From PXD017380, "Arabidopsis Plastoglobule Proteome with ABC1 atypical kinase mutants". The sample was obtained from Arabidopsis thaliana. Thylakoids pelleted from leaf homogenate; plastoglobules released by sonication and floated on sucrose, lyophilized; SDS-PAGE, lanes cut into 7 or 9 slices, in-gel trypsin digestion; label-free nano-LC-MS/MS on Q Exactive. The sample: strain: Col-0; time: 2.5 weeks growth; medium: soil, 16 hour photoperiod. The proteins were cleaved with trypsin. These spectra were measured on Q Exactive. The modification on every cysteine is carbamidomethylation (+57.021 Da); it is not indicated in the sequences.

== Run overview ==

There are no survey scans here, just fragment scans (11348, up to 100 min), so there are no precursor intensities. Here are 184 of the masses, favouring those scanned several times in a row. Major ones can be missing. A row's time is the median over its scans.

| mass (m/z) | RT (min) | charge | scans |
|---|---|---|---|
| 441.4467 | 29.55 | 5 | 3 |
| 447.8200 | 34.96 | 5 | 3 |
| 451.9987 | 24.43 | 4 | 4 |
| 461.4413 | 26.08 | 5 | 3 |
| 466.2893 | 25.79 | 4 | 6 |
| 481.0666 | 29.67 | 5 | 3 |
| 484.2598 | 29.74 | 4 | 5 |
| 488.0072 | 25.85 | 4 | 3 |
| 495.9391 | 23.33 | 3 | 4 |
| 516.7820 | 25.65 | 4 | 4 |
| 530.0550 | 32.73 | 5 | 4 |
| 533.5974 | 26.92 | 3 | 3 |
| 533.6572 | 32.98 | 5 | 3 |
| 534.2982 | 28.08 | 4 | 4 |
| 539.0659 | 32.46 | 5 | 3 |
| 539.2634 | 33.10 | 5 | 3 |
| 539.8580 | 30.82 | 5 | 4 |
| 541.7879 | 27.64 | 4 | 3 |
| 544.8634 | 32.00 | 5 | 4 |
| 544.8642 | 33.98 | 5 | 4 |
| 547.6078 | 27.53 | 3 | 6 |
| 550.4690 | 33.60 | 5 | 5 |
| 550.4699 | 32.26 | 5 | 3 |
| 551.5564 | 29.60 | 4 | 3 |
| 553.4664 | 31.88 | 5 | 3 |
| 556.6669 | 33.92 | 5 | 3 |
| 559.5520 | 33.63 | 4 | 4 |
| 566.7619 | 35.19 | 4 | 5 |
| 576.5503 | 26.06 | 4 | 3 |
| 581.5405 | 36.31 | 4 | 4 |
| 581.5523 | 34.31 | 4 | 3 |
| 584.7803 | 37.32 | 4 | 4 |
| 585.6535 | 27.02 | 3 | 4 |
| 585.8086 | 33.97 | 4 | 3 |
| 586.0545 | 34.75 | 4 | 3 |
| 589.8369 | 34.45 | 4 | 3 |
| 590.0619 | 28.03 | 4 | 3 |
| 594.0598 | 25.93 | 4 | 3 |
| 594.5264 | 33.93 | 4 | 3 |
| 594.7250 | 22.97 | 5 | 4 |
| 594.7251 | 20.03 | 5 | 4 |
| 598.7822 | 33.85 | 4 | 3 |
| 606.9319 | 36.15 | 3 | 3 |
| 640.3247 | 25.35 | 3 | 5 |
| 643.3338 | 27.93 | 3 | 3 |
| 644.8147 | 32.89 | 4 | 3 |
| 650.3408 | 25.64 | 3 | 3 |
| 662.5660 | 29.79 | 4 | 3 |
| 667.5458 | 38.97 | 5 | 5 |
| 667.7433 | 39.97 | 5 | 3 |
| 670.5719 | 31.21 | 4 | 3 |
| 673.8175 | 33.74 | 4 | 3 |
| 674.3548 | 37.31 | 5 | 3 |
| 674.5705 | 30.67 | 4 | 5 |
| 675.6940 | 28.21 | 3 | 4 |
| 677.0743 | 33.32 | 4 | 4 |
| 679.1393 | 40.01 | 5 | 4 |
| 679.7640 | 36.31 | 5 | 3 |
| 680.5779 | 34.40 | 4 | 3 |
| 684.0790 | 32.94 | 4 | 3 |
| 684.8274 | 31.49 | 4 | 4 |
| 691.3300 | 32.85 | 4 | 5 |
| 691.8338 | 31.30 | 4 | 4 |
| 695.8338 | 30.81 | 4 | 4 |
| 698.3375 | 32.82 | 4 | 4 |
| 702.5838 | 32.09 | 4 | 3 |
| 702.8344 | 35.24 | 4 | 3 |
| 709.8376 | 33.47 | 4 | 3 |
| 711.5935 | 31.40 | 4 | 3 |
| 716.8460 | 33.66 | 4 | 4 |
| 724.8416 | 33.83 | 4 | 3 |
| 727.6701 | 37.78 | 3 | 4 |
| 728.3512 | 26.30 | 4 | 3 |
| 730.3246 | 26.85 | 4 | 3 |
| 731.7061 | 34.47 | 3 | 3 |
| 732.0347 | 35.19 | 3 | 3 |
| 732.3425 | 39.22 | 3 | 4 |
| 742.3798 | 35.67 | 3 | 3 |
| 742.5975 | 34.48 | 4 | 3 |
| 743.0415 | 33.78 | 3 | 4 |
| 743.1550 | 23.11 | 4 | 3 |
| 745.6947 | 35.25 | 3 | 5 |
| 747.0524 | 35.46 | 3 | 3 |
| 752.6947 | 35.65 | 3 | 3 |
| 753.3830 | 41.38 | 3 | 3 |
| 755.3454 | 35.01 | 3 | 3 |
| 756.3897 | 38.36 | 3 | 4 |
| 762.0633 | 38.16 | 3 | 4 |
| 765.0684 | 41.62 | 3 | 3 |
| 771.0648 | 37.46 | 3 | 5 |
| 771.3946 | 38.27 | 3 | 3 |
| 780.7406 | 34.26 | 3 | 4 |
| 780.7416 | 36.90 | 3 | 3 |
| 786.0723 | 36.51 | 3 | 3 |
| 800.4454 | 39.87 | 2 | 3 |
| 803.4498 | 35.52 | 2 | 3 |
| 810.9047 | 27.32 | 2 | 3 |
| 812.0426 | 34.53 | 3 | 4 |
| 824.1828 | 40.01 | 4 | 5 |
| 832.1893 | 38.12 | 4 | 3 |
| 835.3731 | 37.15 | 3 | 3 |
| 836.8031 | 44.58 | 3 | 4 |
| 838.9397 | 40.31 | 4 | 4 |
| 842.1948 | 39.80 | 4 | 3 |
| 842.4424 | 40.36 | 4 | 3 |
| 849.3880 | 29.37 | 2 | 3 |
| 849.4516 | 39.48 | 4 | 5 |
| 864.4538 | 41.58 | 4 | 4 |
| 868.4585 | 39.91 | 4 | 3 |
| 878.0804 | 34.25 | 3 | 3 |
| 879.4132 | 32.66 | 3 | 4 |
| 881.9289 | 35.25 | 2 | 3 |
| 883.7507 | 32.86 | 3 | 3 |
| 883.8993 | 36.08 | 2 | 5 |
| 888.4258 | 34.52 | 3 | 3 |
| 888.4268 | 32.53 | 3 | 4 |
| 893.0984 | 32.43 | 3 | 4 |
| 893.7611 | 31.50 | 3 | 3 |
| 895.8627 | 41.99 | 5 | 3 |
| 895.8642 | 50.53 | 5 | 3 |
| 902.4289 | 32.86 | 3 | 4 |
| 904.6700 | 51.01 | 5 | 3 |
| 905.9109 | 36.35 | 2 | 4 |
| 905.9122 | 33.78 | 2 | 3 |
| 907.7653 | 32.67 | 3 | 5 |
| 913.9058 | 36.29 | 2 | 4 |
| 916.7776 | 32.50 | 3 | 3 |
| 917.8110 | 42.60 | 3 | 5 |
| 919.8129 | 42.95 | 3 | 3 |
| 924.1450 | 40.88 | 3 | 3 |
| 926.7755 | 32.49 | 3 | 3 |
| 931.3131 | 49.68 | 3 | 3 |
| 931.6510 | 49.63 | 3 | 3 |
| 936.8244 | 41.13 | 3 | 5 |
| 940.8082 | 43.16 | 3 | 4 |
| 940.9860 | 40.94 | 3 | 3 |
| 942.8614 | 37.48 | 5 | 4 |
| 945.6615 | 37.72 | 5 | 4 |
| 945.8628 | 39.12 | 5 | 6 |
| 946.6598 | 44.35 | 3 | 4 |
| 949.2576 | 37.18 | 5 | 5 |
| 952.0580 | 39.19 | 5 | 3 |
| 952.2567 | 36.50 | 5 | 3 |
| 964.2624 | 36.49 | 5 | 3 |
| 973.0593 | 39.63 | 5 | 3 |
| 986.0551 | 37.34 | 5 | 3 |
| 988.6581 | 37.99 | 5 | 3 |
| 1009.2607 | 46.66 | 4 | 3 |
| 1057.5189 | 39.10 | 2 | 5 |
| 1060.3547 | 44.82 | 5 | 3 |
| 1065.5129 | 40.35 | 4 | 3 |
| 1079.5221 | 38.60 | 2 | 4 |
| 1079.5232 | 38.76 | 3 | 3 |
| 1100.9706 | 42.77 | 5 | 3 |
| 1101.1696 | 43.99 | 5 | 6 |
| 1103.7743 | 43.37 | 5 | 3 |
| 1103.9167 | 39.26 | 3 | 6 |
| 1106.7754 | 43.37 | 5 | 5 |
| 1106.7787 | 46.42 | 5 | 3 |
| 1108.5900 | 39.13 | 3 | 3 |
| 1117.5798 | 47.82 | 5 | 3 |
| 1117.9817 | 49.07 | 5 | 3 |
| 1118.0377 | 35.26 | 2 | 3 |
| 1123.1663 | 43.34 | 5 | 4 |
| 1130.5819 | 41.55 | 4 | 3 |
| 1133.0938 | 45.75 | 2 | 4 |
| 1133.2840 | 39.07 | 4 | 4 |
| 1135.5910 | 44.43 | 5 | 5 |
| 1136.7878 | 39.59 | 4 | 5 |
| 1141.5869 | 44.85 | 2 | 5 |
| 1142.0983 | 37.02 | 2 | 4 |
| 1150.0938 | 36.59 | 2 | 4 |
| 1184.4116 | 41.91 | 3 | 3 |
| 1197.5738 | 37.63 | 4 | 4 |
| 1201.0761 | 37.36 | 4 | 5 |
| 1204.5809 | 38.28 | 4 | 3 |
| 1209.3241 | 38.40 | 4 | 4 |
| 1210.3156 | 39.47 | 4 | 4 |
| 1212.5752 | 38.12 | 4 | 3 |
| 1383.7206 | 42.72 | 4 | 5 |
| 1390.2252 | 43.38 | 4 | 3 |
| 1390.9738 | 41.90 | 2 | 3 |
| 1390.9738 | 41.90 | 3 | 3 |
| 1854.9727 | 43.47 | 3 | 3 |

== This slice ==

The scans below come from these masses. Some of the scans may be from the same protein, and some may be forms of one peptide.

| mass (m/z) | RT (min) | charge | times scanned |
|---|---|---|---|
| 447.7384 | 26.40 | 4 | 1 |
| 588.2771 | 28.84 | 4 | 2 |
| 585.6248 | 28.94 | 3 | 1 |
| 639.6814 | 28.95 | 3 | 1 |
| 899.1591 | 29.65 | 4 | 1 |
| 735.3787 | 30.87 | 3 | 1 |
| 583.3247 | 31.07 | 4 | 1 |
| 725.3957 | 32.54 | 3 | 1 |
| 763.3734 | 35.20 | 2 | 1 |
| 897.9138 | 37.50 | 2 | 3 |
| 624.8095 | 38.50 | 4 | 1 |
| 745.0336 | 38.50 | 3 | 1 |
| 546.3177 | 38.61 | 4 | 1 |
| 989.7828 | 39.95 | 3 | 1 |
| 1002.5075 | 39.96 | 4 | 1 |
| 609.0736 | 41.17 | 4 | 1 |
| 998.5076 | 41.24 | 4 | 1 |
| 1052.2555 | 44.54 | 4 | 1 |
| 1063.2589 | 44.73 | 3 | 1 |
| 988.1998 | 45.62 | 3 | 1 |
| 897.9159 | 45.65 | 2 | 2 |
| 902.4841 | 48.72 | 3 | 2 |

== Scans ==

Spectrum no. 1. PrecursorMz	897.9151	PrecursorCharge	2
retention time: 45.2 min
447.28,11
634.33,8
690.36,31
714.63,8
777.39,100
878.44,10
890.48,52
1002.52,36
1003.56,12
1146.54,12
Peak identities: none made
Top hit: no peptide assigned

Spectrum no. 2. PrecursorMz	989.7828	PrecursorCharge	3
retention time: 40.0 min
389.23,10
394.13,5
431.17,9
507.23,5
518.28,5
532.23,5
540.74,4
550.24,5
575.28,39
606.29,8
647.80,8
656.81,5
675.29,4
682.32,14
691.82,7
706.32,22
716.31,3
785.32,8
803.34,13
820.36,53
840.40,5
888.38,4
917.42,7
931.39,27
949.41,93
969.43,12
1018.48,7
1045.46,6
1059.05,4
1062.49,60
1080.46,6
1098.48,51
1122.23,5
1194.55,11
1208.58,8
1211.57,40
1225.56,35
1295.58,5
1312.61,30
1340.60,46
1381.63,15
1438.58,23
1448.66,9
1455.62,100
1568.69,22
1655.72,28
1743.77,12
Peak identities: b9-H2O++ (540.74); y5+ (575.28); b10++ (606.29); b11-H2O++ (647.80); b11++ (656.81); b12-NH3++ (691.82); y6+ (706.32); y7-NH3+ (803.34); y7+ (820.36); b7+ (840.40); y8-H2O+ (931.39); y8+ (949.41); b8+ (969.43); y9-NH3+ (1045.46); y9+ (1062.49); b9-H2O+ (1080.46); b9+ (1098.48); b10-NH3+ (1194.55); b10+ (1211.57); y10+ (1225.56); b11-NH3+ (1295.58); b11+ (1312.61); y11+ (1340.60); b12-H2O+ (1381.63); y12-NH3+ (1438.58); y12+ (1455.62); y13+ (1568.69); y14+ (1655.72)
Top hit: FFSSKNEEELTSLDDYIENMGENQK
P(correct): 99%
Protein: Heat shock protein 90-5, chloroplastic (HSP90-5, Q9SIF2)

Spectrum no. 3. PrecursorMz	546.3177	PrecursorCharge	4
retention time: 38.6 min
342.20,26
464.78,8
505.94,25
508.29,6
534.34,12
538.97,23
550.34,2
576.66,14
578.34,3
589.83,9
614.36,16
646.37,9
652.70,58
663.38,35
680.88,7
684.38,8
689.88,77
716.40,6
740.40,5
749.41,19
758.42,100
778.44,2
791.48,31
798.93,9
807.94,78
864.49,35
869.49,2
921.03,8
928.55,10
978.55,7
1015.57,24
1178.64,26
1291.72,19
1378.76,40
Peak identities: b3+ (342.20); y7++ (464.78); y12+++ (505.94); y8++ (508.29); y4+ (534.34); y13+++ (538.97); y14+++ (576.66); y9++ (589.83); y15+++ (614.36); y10++ (646.37); y16+++ (652.70); y5+ (663.38); y11-H2O++ (680.88); y11++ (689.88); y12-H2O++ (749.41); y12++ (758.42); y6+ (791.48); y13-H2O++ (798.93); y13++ (807.94); y14++ (864.49); y15++ (921.03); y7+ (928.55); y16++ (978.55); y8+ (1015.57); y9+ (1178.64); y10+ (1291.72); y11+ (1378.76)
Top hit: LLDLIVHSLYSHKEVFLR
P(correct): 99%
Protein: Heat shock protein 90-5, chloroplastic (HSP90-5, Q9SIF2)

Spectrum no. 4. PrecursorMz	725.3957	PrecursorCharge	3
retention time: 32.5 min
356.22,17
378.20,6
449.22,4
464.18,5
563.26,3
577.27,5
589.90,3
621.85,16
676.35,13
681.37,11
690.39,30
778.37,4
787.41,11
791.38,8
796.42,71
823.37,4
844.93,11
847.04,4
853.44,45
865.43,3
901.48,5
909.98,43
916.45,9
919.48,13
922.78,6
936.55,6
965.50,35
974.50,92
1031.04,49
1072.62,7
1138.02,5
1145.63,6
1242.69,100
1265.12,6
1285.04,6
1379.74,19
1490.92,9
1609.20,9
Peak identities: b3+ (356.22); y4+ (449.22); y5+ (563.26); y11++ (621.85); y6+ (676.35); y12-H2O++ (681.37); y12++ (690.39); y14-H2O++ (787.41); y7+ (791.38); y14++ (796.42); y15-NH3++ (844.93); y15++ (853.44); y16-NH3++ (901.48); y16++ (909.98); y8+ (919.48); y17-H2O++ (965.50); y17++ (974.50); y18++ (1031.04); y10+ (1145.63); y11+ (1242.69); y12+ (1379.74)
Top hit: ILEINPDHPIIKDLNAACK
P(correct): 99%
Protein: Heat shock protein 90-5, chloroplastic (HSP90-5, Q9SIF2)

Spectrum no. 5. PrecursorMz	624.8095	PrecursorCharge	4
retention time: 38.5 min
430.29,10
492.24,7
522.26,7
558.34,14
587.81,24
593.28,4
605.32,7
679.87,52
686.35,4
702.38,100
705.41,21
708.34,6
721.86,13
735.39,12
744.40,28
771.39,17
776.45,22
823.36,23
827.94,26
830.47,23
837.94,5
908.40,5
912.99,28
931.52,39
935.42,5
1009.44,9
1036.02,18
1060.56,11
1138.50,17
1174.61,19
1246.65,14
Peak identities: y3+ (492.24); b4+ (522.26); y9++ (587.81); y4+ (605.32); y11++ (679.87); y5+ (702.38); b5+ (708.34); y12-H2O++ (735.39); y12++ (744.40); b6+ (823.36); y6+ (830.47); y7+ (931.52); b7+ (1009.44); y8+ (1060.56); b8+ (1138.50); y9+ (1174.61)
Top hit: TEKYWDWELANETKPLWMR
P(correct): 99%
Protein: Heat shock protein 90-5, chloroplastic (HSP90-5, Q9SIF2)

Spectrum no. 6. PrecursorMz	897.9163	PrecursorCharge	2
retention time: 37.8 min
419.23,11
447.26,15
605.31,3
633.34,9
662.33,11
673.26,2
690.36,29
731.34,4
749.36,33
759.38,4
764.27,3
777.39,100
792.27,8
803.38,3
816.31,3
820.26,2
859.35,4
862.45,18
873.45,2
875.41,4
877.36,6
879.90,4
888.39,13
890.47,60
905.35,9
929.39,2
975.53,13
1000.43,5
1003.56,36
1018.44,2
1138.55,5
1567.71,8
Peak identities: none made
Top hit: unknown

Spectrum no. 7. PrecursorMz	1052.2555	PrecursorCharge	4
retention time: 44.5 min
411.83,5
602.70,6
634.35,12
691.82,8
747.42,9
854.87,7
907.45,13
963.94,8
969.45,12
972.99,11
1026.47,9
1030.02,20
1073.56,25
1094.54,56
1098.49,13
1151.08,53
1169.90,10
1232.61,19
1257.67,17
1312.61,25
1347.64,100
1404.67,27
Relative to scan 2, this peptide measures about 1238.67 Da heavier. Shared peaks include scan 2's b8+, b9+ and b11+.
Peak identities: b12-NH3++ (691.82); y7+ (747.42); b8+ (969.45); y17++ (972.99); y18++ (1030.02); y9+ (1073.56); y19++ (1094.54); b9+ (1098.49); y20++ (1151.08); y21++ (1232.61); y11+ (1257.67); b11+ (1312.61); y23++ (1347.64)
Top hit: FFSSKNEEELTSLDDYIENMGENQKAIYYLATDSLK
P(correct): 90%
Protein: Heat shock protein 90-5, chloroplastic (HSP90-5, Q9SIF2)

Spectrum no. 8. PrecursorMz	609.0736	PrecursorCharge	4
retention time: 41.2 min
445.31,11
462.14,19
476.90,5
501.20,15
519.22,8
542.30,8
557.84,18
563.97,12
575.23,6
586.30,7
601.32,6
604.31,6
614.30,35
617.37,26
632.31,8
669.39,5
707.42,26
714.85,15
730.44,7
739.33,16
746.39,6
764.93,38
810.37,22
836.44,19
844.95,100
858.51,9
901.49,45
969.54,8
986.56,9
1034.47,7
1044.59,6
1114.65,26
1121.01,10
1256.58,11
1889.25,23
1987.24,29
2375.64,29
Peak identities: y4+ (445.31); b4-H2O+ (501.20); b4+ (519.22); y10++ (557.84); internal LCDW (575.23); y15+++ (601.32); a5+ (604.31); b5-H2O+ (614.30); y6+ (617.37); b5+ (632.31); y12++ (707.42); y7+ (730.44); y13++ (764.93); y14-NH3++ (836.44); y14++ (844.95); y8+ (858.51); y15++ (901.49); y9-NH3+ (969.54); y9+ (986.56); y10+ (1114.65)
Top hit: QEFNLLCDWIKQQLGDKVAK
P(correct): 99%
Protein: Heat shock protein 90-5, chloroplastic (HSP90-5, Q9SIF2)

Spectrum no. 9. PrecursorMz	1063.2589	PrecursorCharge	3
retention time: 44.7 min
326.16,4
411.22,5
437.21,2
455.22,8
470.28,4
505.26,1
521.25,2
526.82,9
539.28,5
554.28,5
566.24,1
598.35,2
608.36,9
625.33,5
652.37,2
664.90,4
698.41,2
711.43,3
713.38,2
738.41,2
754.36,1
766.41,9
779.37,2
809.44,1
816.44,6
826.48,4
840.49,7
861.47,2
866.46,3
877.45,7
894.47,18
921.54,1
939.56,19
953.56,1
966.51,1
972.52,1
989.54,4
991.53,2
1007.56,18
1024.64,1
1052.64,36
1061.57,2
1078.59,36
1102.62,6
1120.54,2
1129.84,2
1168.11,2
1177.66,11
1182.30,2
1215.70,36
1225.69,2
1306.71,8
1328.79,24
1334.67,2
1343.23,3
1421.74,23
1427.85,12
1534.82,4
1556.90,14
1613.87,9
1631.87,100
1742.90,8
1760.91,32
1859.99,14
Peak identities: y3+ (411.22); b8++ (470.28); b9++ (526.82); y4+ (539.28); internal PIDEV (554.28); b5+ (598.35); b10++ (608.36); y5+ (652.37); b11++ (664.90); y6+ (766.41); y14++ (816.44); b7+ (840.49); y7-NH3+ (877.45); y7+ (894.47); b8-H2O+ (921.54); b8+ (939.56); y8-H2O+ (989.54); y8+ (1007.56); a9+ (1024.64); b9+ (1052.64); y9-NH3+ (1061.57); y9+ (1078.59); y10+ (1177.66); b10+ (1215.70); y11+ (1306.71); b11+ (1328.79); y12+ (1421.74); b12+ (1427.85); y13+ (1534.82); b13+ (1556.90); y14-H2O+ (1613.87); y14+ (1631.87); y15-H2O+ (1742.90); y15+ (1760.91); y16+ (1859.99)
Top hit: LIQKDIEVLYLVEPIDEVAIQNLQTYK
P(correct): 99%
Protein: Heat shock protein 90-5, chloroplastic (HSP90-5, Q9SIF2)

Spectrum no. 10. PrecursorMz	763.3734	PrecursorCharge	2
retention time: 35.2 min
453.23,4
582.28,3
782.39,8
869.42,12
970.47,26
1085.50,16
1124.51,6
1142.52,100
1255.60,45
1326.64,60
Peak identities: y3+ (453.23); y4+ (582.28); y6+ (782.39); y7+ (869.42); y8+ (970.47); y9+ (1085.50); y10-H2O+ (1124.51); y10+ (1142.52); y11+ (1255.60); y12+ (1326.64)
Top hit: AQALGDTSSLEFMR
P(correct): 99%
Protein: Heat shock protein 90-5, chloroplastic (HSP90-5, Q9SIF2)

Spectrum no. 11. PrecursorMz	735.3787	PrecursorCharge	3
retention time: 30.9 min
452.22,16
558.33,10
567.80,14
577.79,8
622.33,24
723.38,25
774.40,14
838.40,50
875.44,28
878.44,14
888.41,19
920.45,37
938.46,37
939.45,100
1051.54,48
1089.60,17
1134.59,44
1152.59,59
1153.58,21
Peak identities: y4+ (452.22); y6-CH4SO+ (558.33); b11-H2O++ (567.80); y6+ (622.33); y7+ (723.38); y8-CH4SO+ (774.40); y8+ (838.40); b9-H2O+ (920.45); b9+ (938.46); y9+ (939.45); b10+ (1051.54); b11-H2O+ (1134.59); b11+ (1152.59); y11+ (1153.58)
Top hit: IKPDPDNGTITITDTGIGM[+15.9949]TK
P(correct): 90%
Protein: Heat shock protein 90-5, chloroplastic (HSP90-5, Q9SIF2)

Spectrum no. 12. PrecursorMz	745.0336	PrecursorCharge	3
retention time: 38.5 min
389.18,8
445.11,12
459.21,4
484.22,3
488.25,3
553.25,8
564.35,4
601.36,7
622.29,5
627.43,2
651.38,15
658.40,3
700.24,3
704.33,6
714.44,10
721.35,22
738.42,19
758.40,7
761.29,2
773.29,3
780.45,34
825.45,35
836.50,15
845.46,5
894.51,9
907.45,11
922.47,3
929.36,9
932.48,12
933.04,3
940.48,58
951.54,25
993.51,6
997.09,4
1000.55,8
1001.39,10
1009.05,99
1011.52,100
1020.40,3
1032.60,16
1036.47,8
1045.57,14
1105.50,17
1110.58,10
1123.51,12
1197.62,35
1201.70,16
Peak identities: b4+ (459.21); b9-H2O++ (553.25); y4+ (564.35); b5+ (622.29); y5+ (651.38); b6-NH3+ (704.33); b6+ (721.35); y6+ (738.42); y7+ (825.45); b7+ (907.45); y8-H2O+ (922.47); y8+ (940.48); y9-H2O+ (993.51); y9+ (1011.52); b8+ (1036.47); b9-H2O+ (1105.50); y10+ (1110.58); b9+ (1123.51); y11+ (1197.62)
Top hit: SDKQYVWESVADSSSYLIR
P(correct): 99%
Protein: Heat shock protein 90-5, chloroplastic (HSP90-5, Q9SIF2)

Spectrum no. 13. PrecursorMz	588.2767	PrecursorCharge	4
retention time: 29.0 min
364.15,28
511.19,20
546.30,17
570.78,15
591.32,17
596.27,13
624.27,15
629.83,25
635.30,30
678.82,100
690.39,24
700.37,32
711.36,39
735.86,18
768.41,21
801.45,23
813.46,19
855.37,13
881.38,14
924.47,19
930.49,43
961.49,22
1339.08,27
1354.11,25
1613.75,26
Peak identities: b3+ (364.15); y9++ (570.78); a5+ (596.27); b5+ (624.27); y10++ (635.30); y11++ (678.82); y7+ (924.47)
Top hit: TFDM[+15.9949]IQEISESENKEDYKK
P(correct): 90%
Protein: Heat shock protein 90-5, chloroplastic (HSP90-5, Q9SIF2)

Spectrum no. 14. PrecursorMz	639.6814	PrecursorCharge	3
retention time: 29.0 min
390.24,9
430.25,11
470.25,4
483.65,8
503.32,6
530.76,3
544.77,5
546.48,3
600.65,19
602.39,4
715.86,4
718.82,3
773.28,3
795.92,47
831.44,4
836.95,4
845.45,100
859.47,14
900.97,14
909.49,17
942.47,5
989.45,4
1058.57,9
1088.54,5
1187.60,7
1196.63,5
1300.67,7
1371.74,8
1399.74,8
Peak identities: y4+ (390.24); y8++ (430.25); internal PCVL (470.25); y5+ (503.32); y6+ (602.39); y15++ (795.92); y16-NH3++ (836.95); y16++ (845.45); y17-NH3++ (900.97); y17++ (909.49); b10+ (1058.57); y13-H2O+ (1371.74)
Top hit: VQVSNRLSSSPCVLVSGK
P(correct): 90%
Protein: Heat shock protein 90-5, chloroplastic (HSP90-5, Q9SIF2)

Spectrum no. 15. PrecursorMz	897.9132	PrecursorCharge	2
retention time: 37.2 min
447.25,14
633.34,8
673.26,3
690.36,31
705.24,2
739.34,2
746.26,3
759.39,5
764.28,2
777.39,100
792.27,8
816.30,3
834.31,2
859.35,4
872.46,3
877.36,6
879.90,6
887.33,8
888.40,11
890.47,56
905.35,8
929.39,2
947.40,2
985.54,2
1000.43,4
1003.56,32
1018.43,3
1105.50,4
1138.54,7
Peak identities: none made
Top hit: unknown

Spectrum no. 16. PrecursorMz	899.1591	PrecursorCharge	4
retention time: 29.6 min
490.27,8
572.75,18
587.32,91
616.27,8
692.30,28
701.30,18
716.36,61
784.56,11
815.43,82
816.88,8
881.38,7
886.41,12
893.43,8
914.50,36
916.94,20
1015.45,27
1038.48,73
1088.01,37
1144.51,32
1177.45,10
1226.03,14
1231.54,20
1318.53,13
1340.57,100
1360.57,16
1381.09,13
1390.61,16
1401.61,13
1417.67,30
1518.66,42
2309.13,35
Peak identities: y4+ (490.27); b9++ (572.75); y5+ (587.32); b10++ (616.27); b12-H2O++ (701.30); y6+ (716.36); y7+ (815.43); b15++ (881.38); b7+ (886.41); y8+ (914.50); y17++ (916.94); b8+ (1015.45); y19++ (1038.48); y20++ (1088.01); b9+ (1144.51); b10+ (1231.54); b11+ (1318.53); b24++ (1340.57); b25-H2O++ (1381.09); b12-H2O+ (1401.61); y13+ (1417.67); b13+ (1518.66)
Top hit: WGRVEEEEESSTVNEGDDKSGETEVVEPSEVR
P(correct): 90%
Protein: Heat shock protein 90-5, chloroplastic (HSP90-5, Q9SIF2)

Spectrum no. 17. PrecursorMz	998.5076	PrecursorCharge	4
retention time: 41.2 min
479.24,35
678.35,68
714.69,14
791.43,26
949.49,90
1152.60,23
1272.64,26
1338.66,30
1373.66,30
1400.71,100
Peak identities: y5+ (479.24); y7+ (678.35); y8+ (791.43); y10+ (949.49); b11+ (1152.60)
Top hit: IKPDPDNGTITITDTGIGMTKEELIDCLGTIAQSGTSK
P(correct): 60%
Also possible: none of these [40%]
Protein: Heat shock protein 90-5, chloroplastic (HSP90-5, Q9SIF2), if the peptide is right

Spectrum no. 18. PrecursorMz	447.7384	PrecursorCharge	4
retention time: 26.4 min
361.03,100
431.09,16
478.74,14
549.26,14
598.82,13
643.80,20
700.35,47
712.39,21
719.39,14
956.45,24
Peak identities: y8++ (478.74); y11++ (643.80); y12++ (700.35); y6+ (712.39); b6+ (719.39); y8+ (956.45)
Top hit: FLKLGCIEDTGNHKR
P(correct): 90%
Protein: Heat shock protein 90-5, chloroplastic (HSP90-5, Q9SIF2)

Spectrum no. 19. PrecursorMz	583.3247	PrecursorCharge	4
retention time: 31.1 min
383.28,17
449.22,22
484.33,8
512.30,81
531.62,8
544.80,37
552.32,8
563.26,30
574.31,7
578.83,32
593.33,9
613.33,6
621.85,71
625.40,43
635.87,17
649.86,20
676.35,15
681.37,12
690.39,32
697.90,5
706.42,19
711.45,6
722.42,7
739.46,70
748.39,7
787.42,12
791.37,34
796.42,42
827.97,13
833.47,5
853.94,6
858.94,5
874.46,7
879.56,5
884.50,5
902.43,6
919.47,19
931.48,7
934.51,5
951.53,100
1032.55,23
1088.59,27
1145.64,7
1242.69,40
Against scan 4, the neutral mass is about 156.10 Da heavier. Shared peaks include scan 4's y6+, y7+, y8+, y10+, y11+, y11++, y12++ and y14++.
Peak identities: b3+ (383.28); y4+ (449.22); b9++ (544.80); b14+++ (552.32); y5+ (563.26); parent-H2O++++ (578.83); b10++ (593.33); y11-NH3++ (613.33); y11++ (621.85); b5+ (625.40); b11++ (649.86); y6+ (676.35); y12-H2O++ (681.37); y12++ (690.39); b12-NH3++ (697.90); b12++ (706.42); a6+ (711.45); b6-NH3+ (722.42); b6+ (739.46); y14-H2O++ (787.42); y7+ (791.37); y14++ (796.42); b14++ (827.97); b15++ (884.50); y8-NH3+ (902.43); y8+ (919.47); b8-NH3+ (934.51); b8+ (951.53); y9+ (1032.55); b9+ (1088.59); y10+ (1145.64); y11+ (1242.69)
Top hit: RILEINPDHPIIKDLNAACK
P(correct): 99%
Protein: Heat shock protein 90-5, chloroplastic (HSP90-5, Q9SIF2)

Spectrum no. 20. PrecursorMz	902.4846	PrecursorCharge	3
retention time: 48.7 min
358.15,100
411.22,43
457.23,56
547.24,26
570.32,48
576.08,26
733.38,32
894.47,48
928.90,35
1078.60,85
Relative to scan 9, the neutral mass is about 482.32 Da lighter. Shared peaks include that scan's y3+, y7+ and y9+. Shifted by that mass: that scan's b7+ to 358.15 (b3+ here), b8+ to 457.23 (b4+ here), b9+ to 570.32 (b5+ here), b10+ to 733.38 (b6+ here).
Peak identities: b3+ (358.15); y3+ (411.22); b4+ (457.23); b5+ (570.32); b6+ (733.38); y7+ (894.47); y9+ (1078.60)
Top hit: DIEVLYLVEPIDEVAIQNLQTYK
P(correct): 90%
Protein: Heat shock protein 90-5, chloroplastic (HSP90-5, Q9SIF2)

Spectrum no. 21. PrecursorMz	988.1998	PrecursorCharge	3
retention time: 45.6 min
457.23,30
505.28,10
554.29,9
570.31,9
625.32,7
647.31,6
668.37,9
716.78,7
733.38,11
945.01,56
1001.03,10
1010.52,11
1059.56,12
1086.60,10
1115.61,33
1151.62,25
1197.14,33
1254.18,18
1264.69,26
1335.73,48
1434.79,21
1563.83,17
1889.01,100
Compared with scan 20, the neutral mass is about 257.15 Da heavier. The peaks in common include scan 20's b4+, b5+ and b6+. Shifted by that mass: scan 20's y3+ to 668.37 (y5+ here), y7+ to 1151.62 (y9+ here), y9+ to 1335.73 (y11+ here).
Peak identities: b4+ (457.23); internal PIDEV (554.29); b5+ (570.31); internal PIDEVA (625.32); y5+ (668.37); b6+ (733.38); y16++ (945.01); y17-NH3++ (1001.03); y19++ (1115.61); y9+ (1151.62); y20++ (1197.14); y10+ (1264.69); y11+ (1335.73); y12+ (1434.79); y13+ (1563.83); y16+ (1889.01)
Top hit: DIEVLYLVEPIDEVAIQNLQTYKEK
P(correct): 90%
Protein: Heat shock protein 90-5, chloroplastic (HSP90-5, Q9SIF2)

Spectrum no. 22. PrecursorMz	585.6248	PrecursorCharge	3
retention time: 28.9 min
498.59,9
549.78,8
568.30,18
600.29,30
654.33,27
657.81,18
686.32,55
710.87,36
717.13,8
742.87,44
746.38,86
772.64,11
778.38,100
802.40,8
Peak identities: y9++ (549.78); y10-CH4SO++ (568.30); y10++ (600.29); y12-CH4SO++ (654.33); y11++ (657.81); y12++ (686.32); y13-CH4SO++ (710.87); y13++ (742.87); y14-CH4SO++ (746.38); y14++ (778.38)
Top hit: AQALGDTSSLEFM[+15.9949]RGR
P(correct): 90%
Protein: Heat shock protein 90-5, chloroplastic (HSP90-5, Q9SIF2)

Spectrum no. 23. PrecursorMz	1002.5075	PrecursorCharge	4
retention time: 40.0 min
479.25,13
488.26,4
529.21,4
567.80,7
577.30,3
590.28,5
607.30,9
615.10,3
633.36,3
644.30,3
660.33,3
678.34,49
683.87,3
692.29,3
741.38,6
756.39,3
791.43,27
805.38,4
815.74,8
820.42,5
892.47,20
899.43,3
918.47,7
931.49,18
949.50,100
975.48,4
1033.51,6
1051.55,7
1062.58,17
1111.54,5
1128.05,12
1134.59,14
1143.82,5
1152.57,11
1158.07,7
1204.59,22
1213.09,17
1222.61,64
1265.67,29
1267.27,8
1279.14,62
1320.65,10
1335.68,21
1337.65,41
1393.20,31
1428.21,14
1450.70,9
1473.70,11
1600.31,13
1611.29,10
Peak identities: y5+ (479.25); b11-H2O++ (567.80); y6-NH3+ (590.28); y6+ (607.30); y7-H2O+ (660.33); y7+ (678.34); b13++ (683.87); b14++ (741.38); y8+ (791.43); b16++ (820.42); y9+ (892.47); y10-H2O+ (931.49); y10+ (949.50); y18++ (975.48); b10-H2O+ (1033.51); b10+ (1051.55); y11+ (1062.58); y21++ (1128.05); b11-H2O+ (1134.59); b11+ (1152.57); b22++ (1158.07); y12-H2O+ (1204.59); y23++ (1213.09); y12+ (1222.61); b12+ (1265.67); b24++ (1279.14); b25++ (1335.68); y13+ (1337.65); b26++ (1393.20); y27++ (1428.21); y14+ (1450.70)
Top hit: IKPDPDNGTITITDTGIGM[+15.9949]TKEELIDCLGTIAQSGTSK
P(correct): 99%
Protein: Heat shock protein 90-5, chloroplastic (HSP90-5, Q9SIF2)

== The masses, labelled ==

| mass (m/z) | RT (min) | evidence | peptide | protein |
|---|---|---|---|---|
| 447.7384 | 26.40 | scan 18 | FLKLGCIEDTGNHKR | HSP90-5 |
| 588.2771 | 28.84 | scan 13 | TFDM[+15.9949]IQEISESENKEDYKK | HSP90-5 |
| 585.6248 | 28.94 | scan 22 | AQALGDTSSLEFM[+15.9949]RGR | HSP90-5 |
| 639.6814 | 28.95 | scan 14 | VQVSNRLSSSPCVLVSGK | HSP90-5 |
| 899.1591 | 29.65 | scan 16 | WGRVEEEEESSTVNEGDDKSGETEVVEPSEVR | HSP90-5 |
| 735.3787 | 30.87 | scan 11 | IKPDPDNGTITITDTGIGM[+15.9949]TK | HSP90-5 |
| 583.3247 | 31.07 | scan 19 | RILEINPDHPIIKDLNAACK | HSP90-5 |
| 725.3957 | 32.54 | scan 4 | ILEINPDHPIIKDLNAACK | HSP90-5 |
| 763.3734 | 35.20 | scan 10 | AQALGDTSSLEFMR | HSP90-5 |
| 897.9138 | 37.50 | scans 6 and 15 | unknown | - |
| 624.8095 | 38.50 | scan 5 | TEKYWDWELANETKPLWMR | HSP90-5 |
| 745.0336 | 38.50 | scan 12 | SDKQYVWESVADSSSYLIR | HSP90-5 |
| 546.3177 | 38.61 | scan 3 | LLDLIVHSLYSHKEVFLR | HSP90-5 |
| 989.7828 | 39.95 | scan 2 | FFSSKNEEELTSLDDYIENMGENQK | HSP90-5 |
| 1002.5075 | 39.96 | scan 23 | IKPDPDNGTITITDTGIGM[+15.9949]TKEELIDCLGTIAQSGTSK | HSP90-5 |
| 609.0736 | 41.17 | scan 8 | QEFNLLCDWIKQQLGDKVAK | HSP90-5 |
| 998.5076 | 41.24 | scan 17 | IKPDPDNGTITITDTGIGMTKEELIDCLGTIAQSGTSK (uncertain) | HSP90-5, if the peptide is right |
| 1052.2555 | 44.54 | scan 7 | FFSSKNEEELTSLDDYIENMGENQKAIYYLATDSLK | HSP90-5 |
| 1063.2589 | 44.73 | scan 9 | LIQKDIEVLYLVEPIDEVAIQNLQTYK | HSP90-5 |
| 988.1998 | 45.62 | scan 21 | DIEVLYLVEPIDEVAIQNLQTYKEK | HSP90-5 |
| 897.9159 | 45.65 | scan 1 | unknown | - |
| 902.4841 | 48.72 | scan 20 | DIEVLYLVEPIDEVAIQNLQTYK | HSP90-5 |

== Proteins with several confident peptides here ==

- Scans 2, 3, 4, 5, 7, 8, 9, 10, 11, 12, 13, 14, 16, 18, 19, 20, 21, 22 and 23: 19 peptides of Heat shock protein 90-5, chloroplastic (HSP90-5, Q9SIF2). These scans cover residues 88-105, 139-176, 220-238, 320-338, 461-479, 487-501, 508-543, 554-582, 607-644, 657-692 and 741-772 of its 780 residues. Scan 17 may belong here too.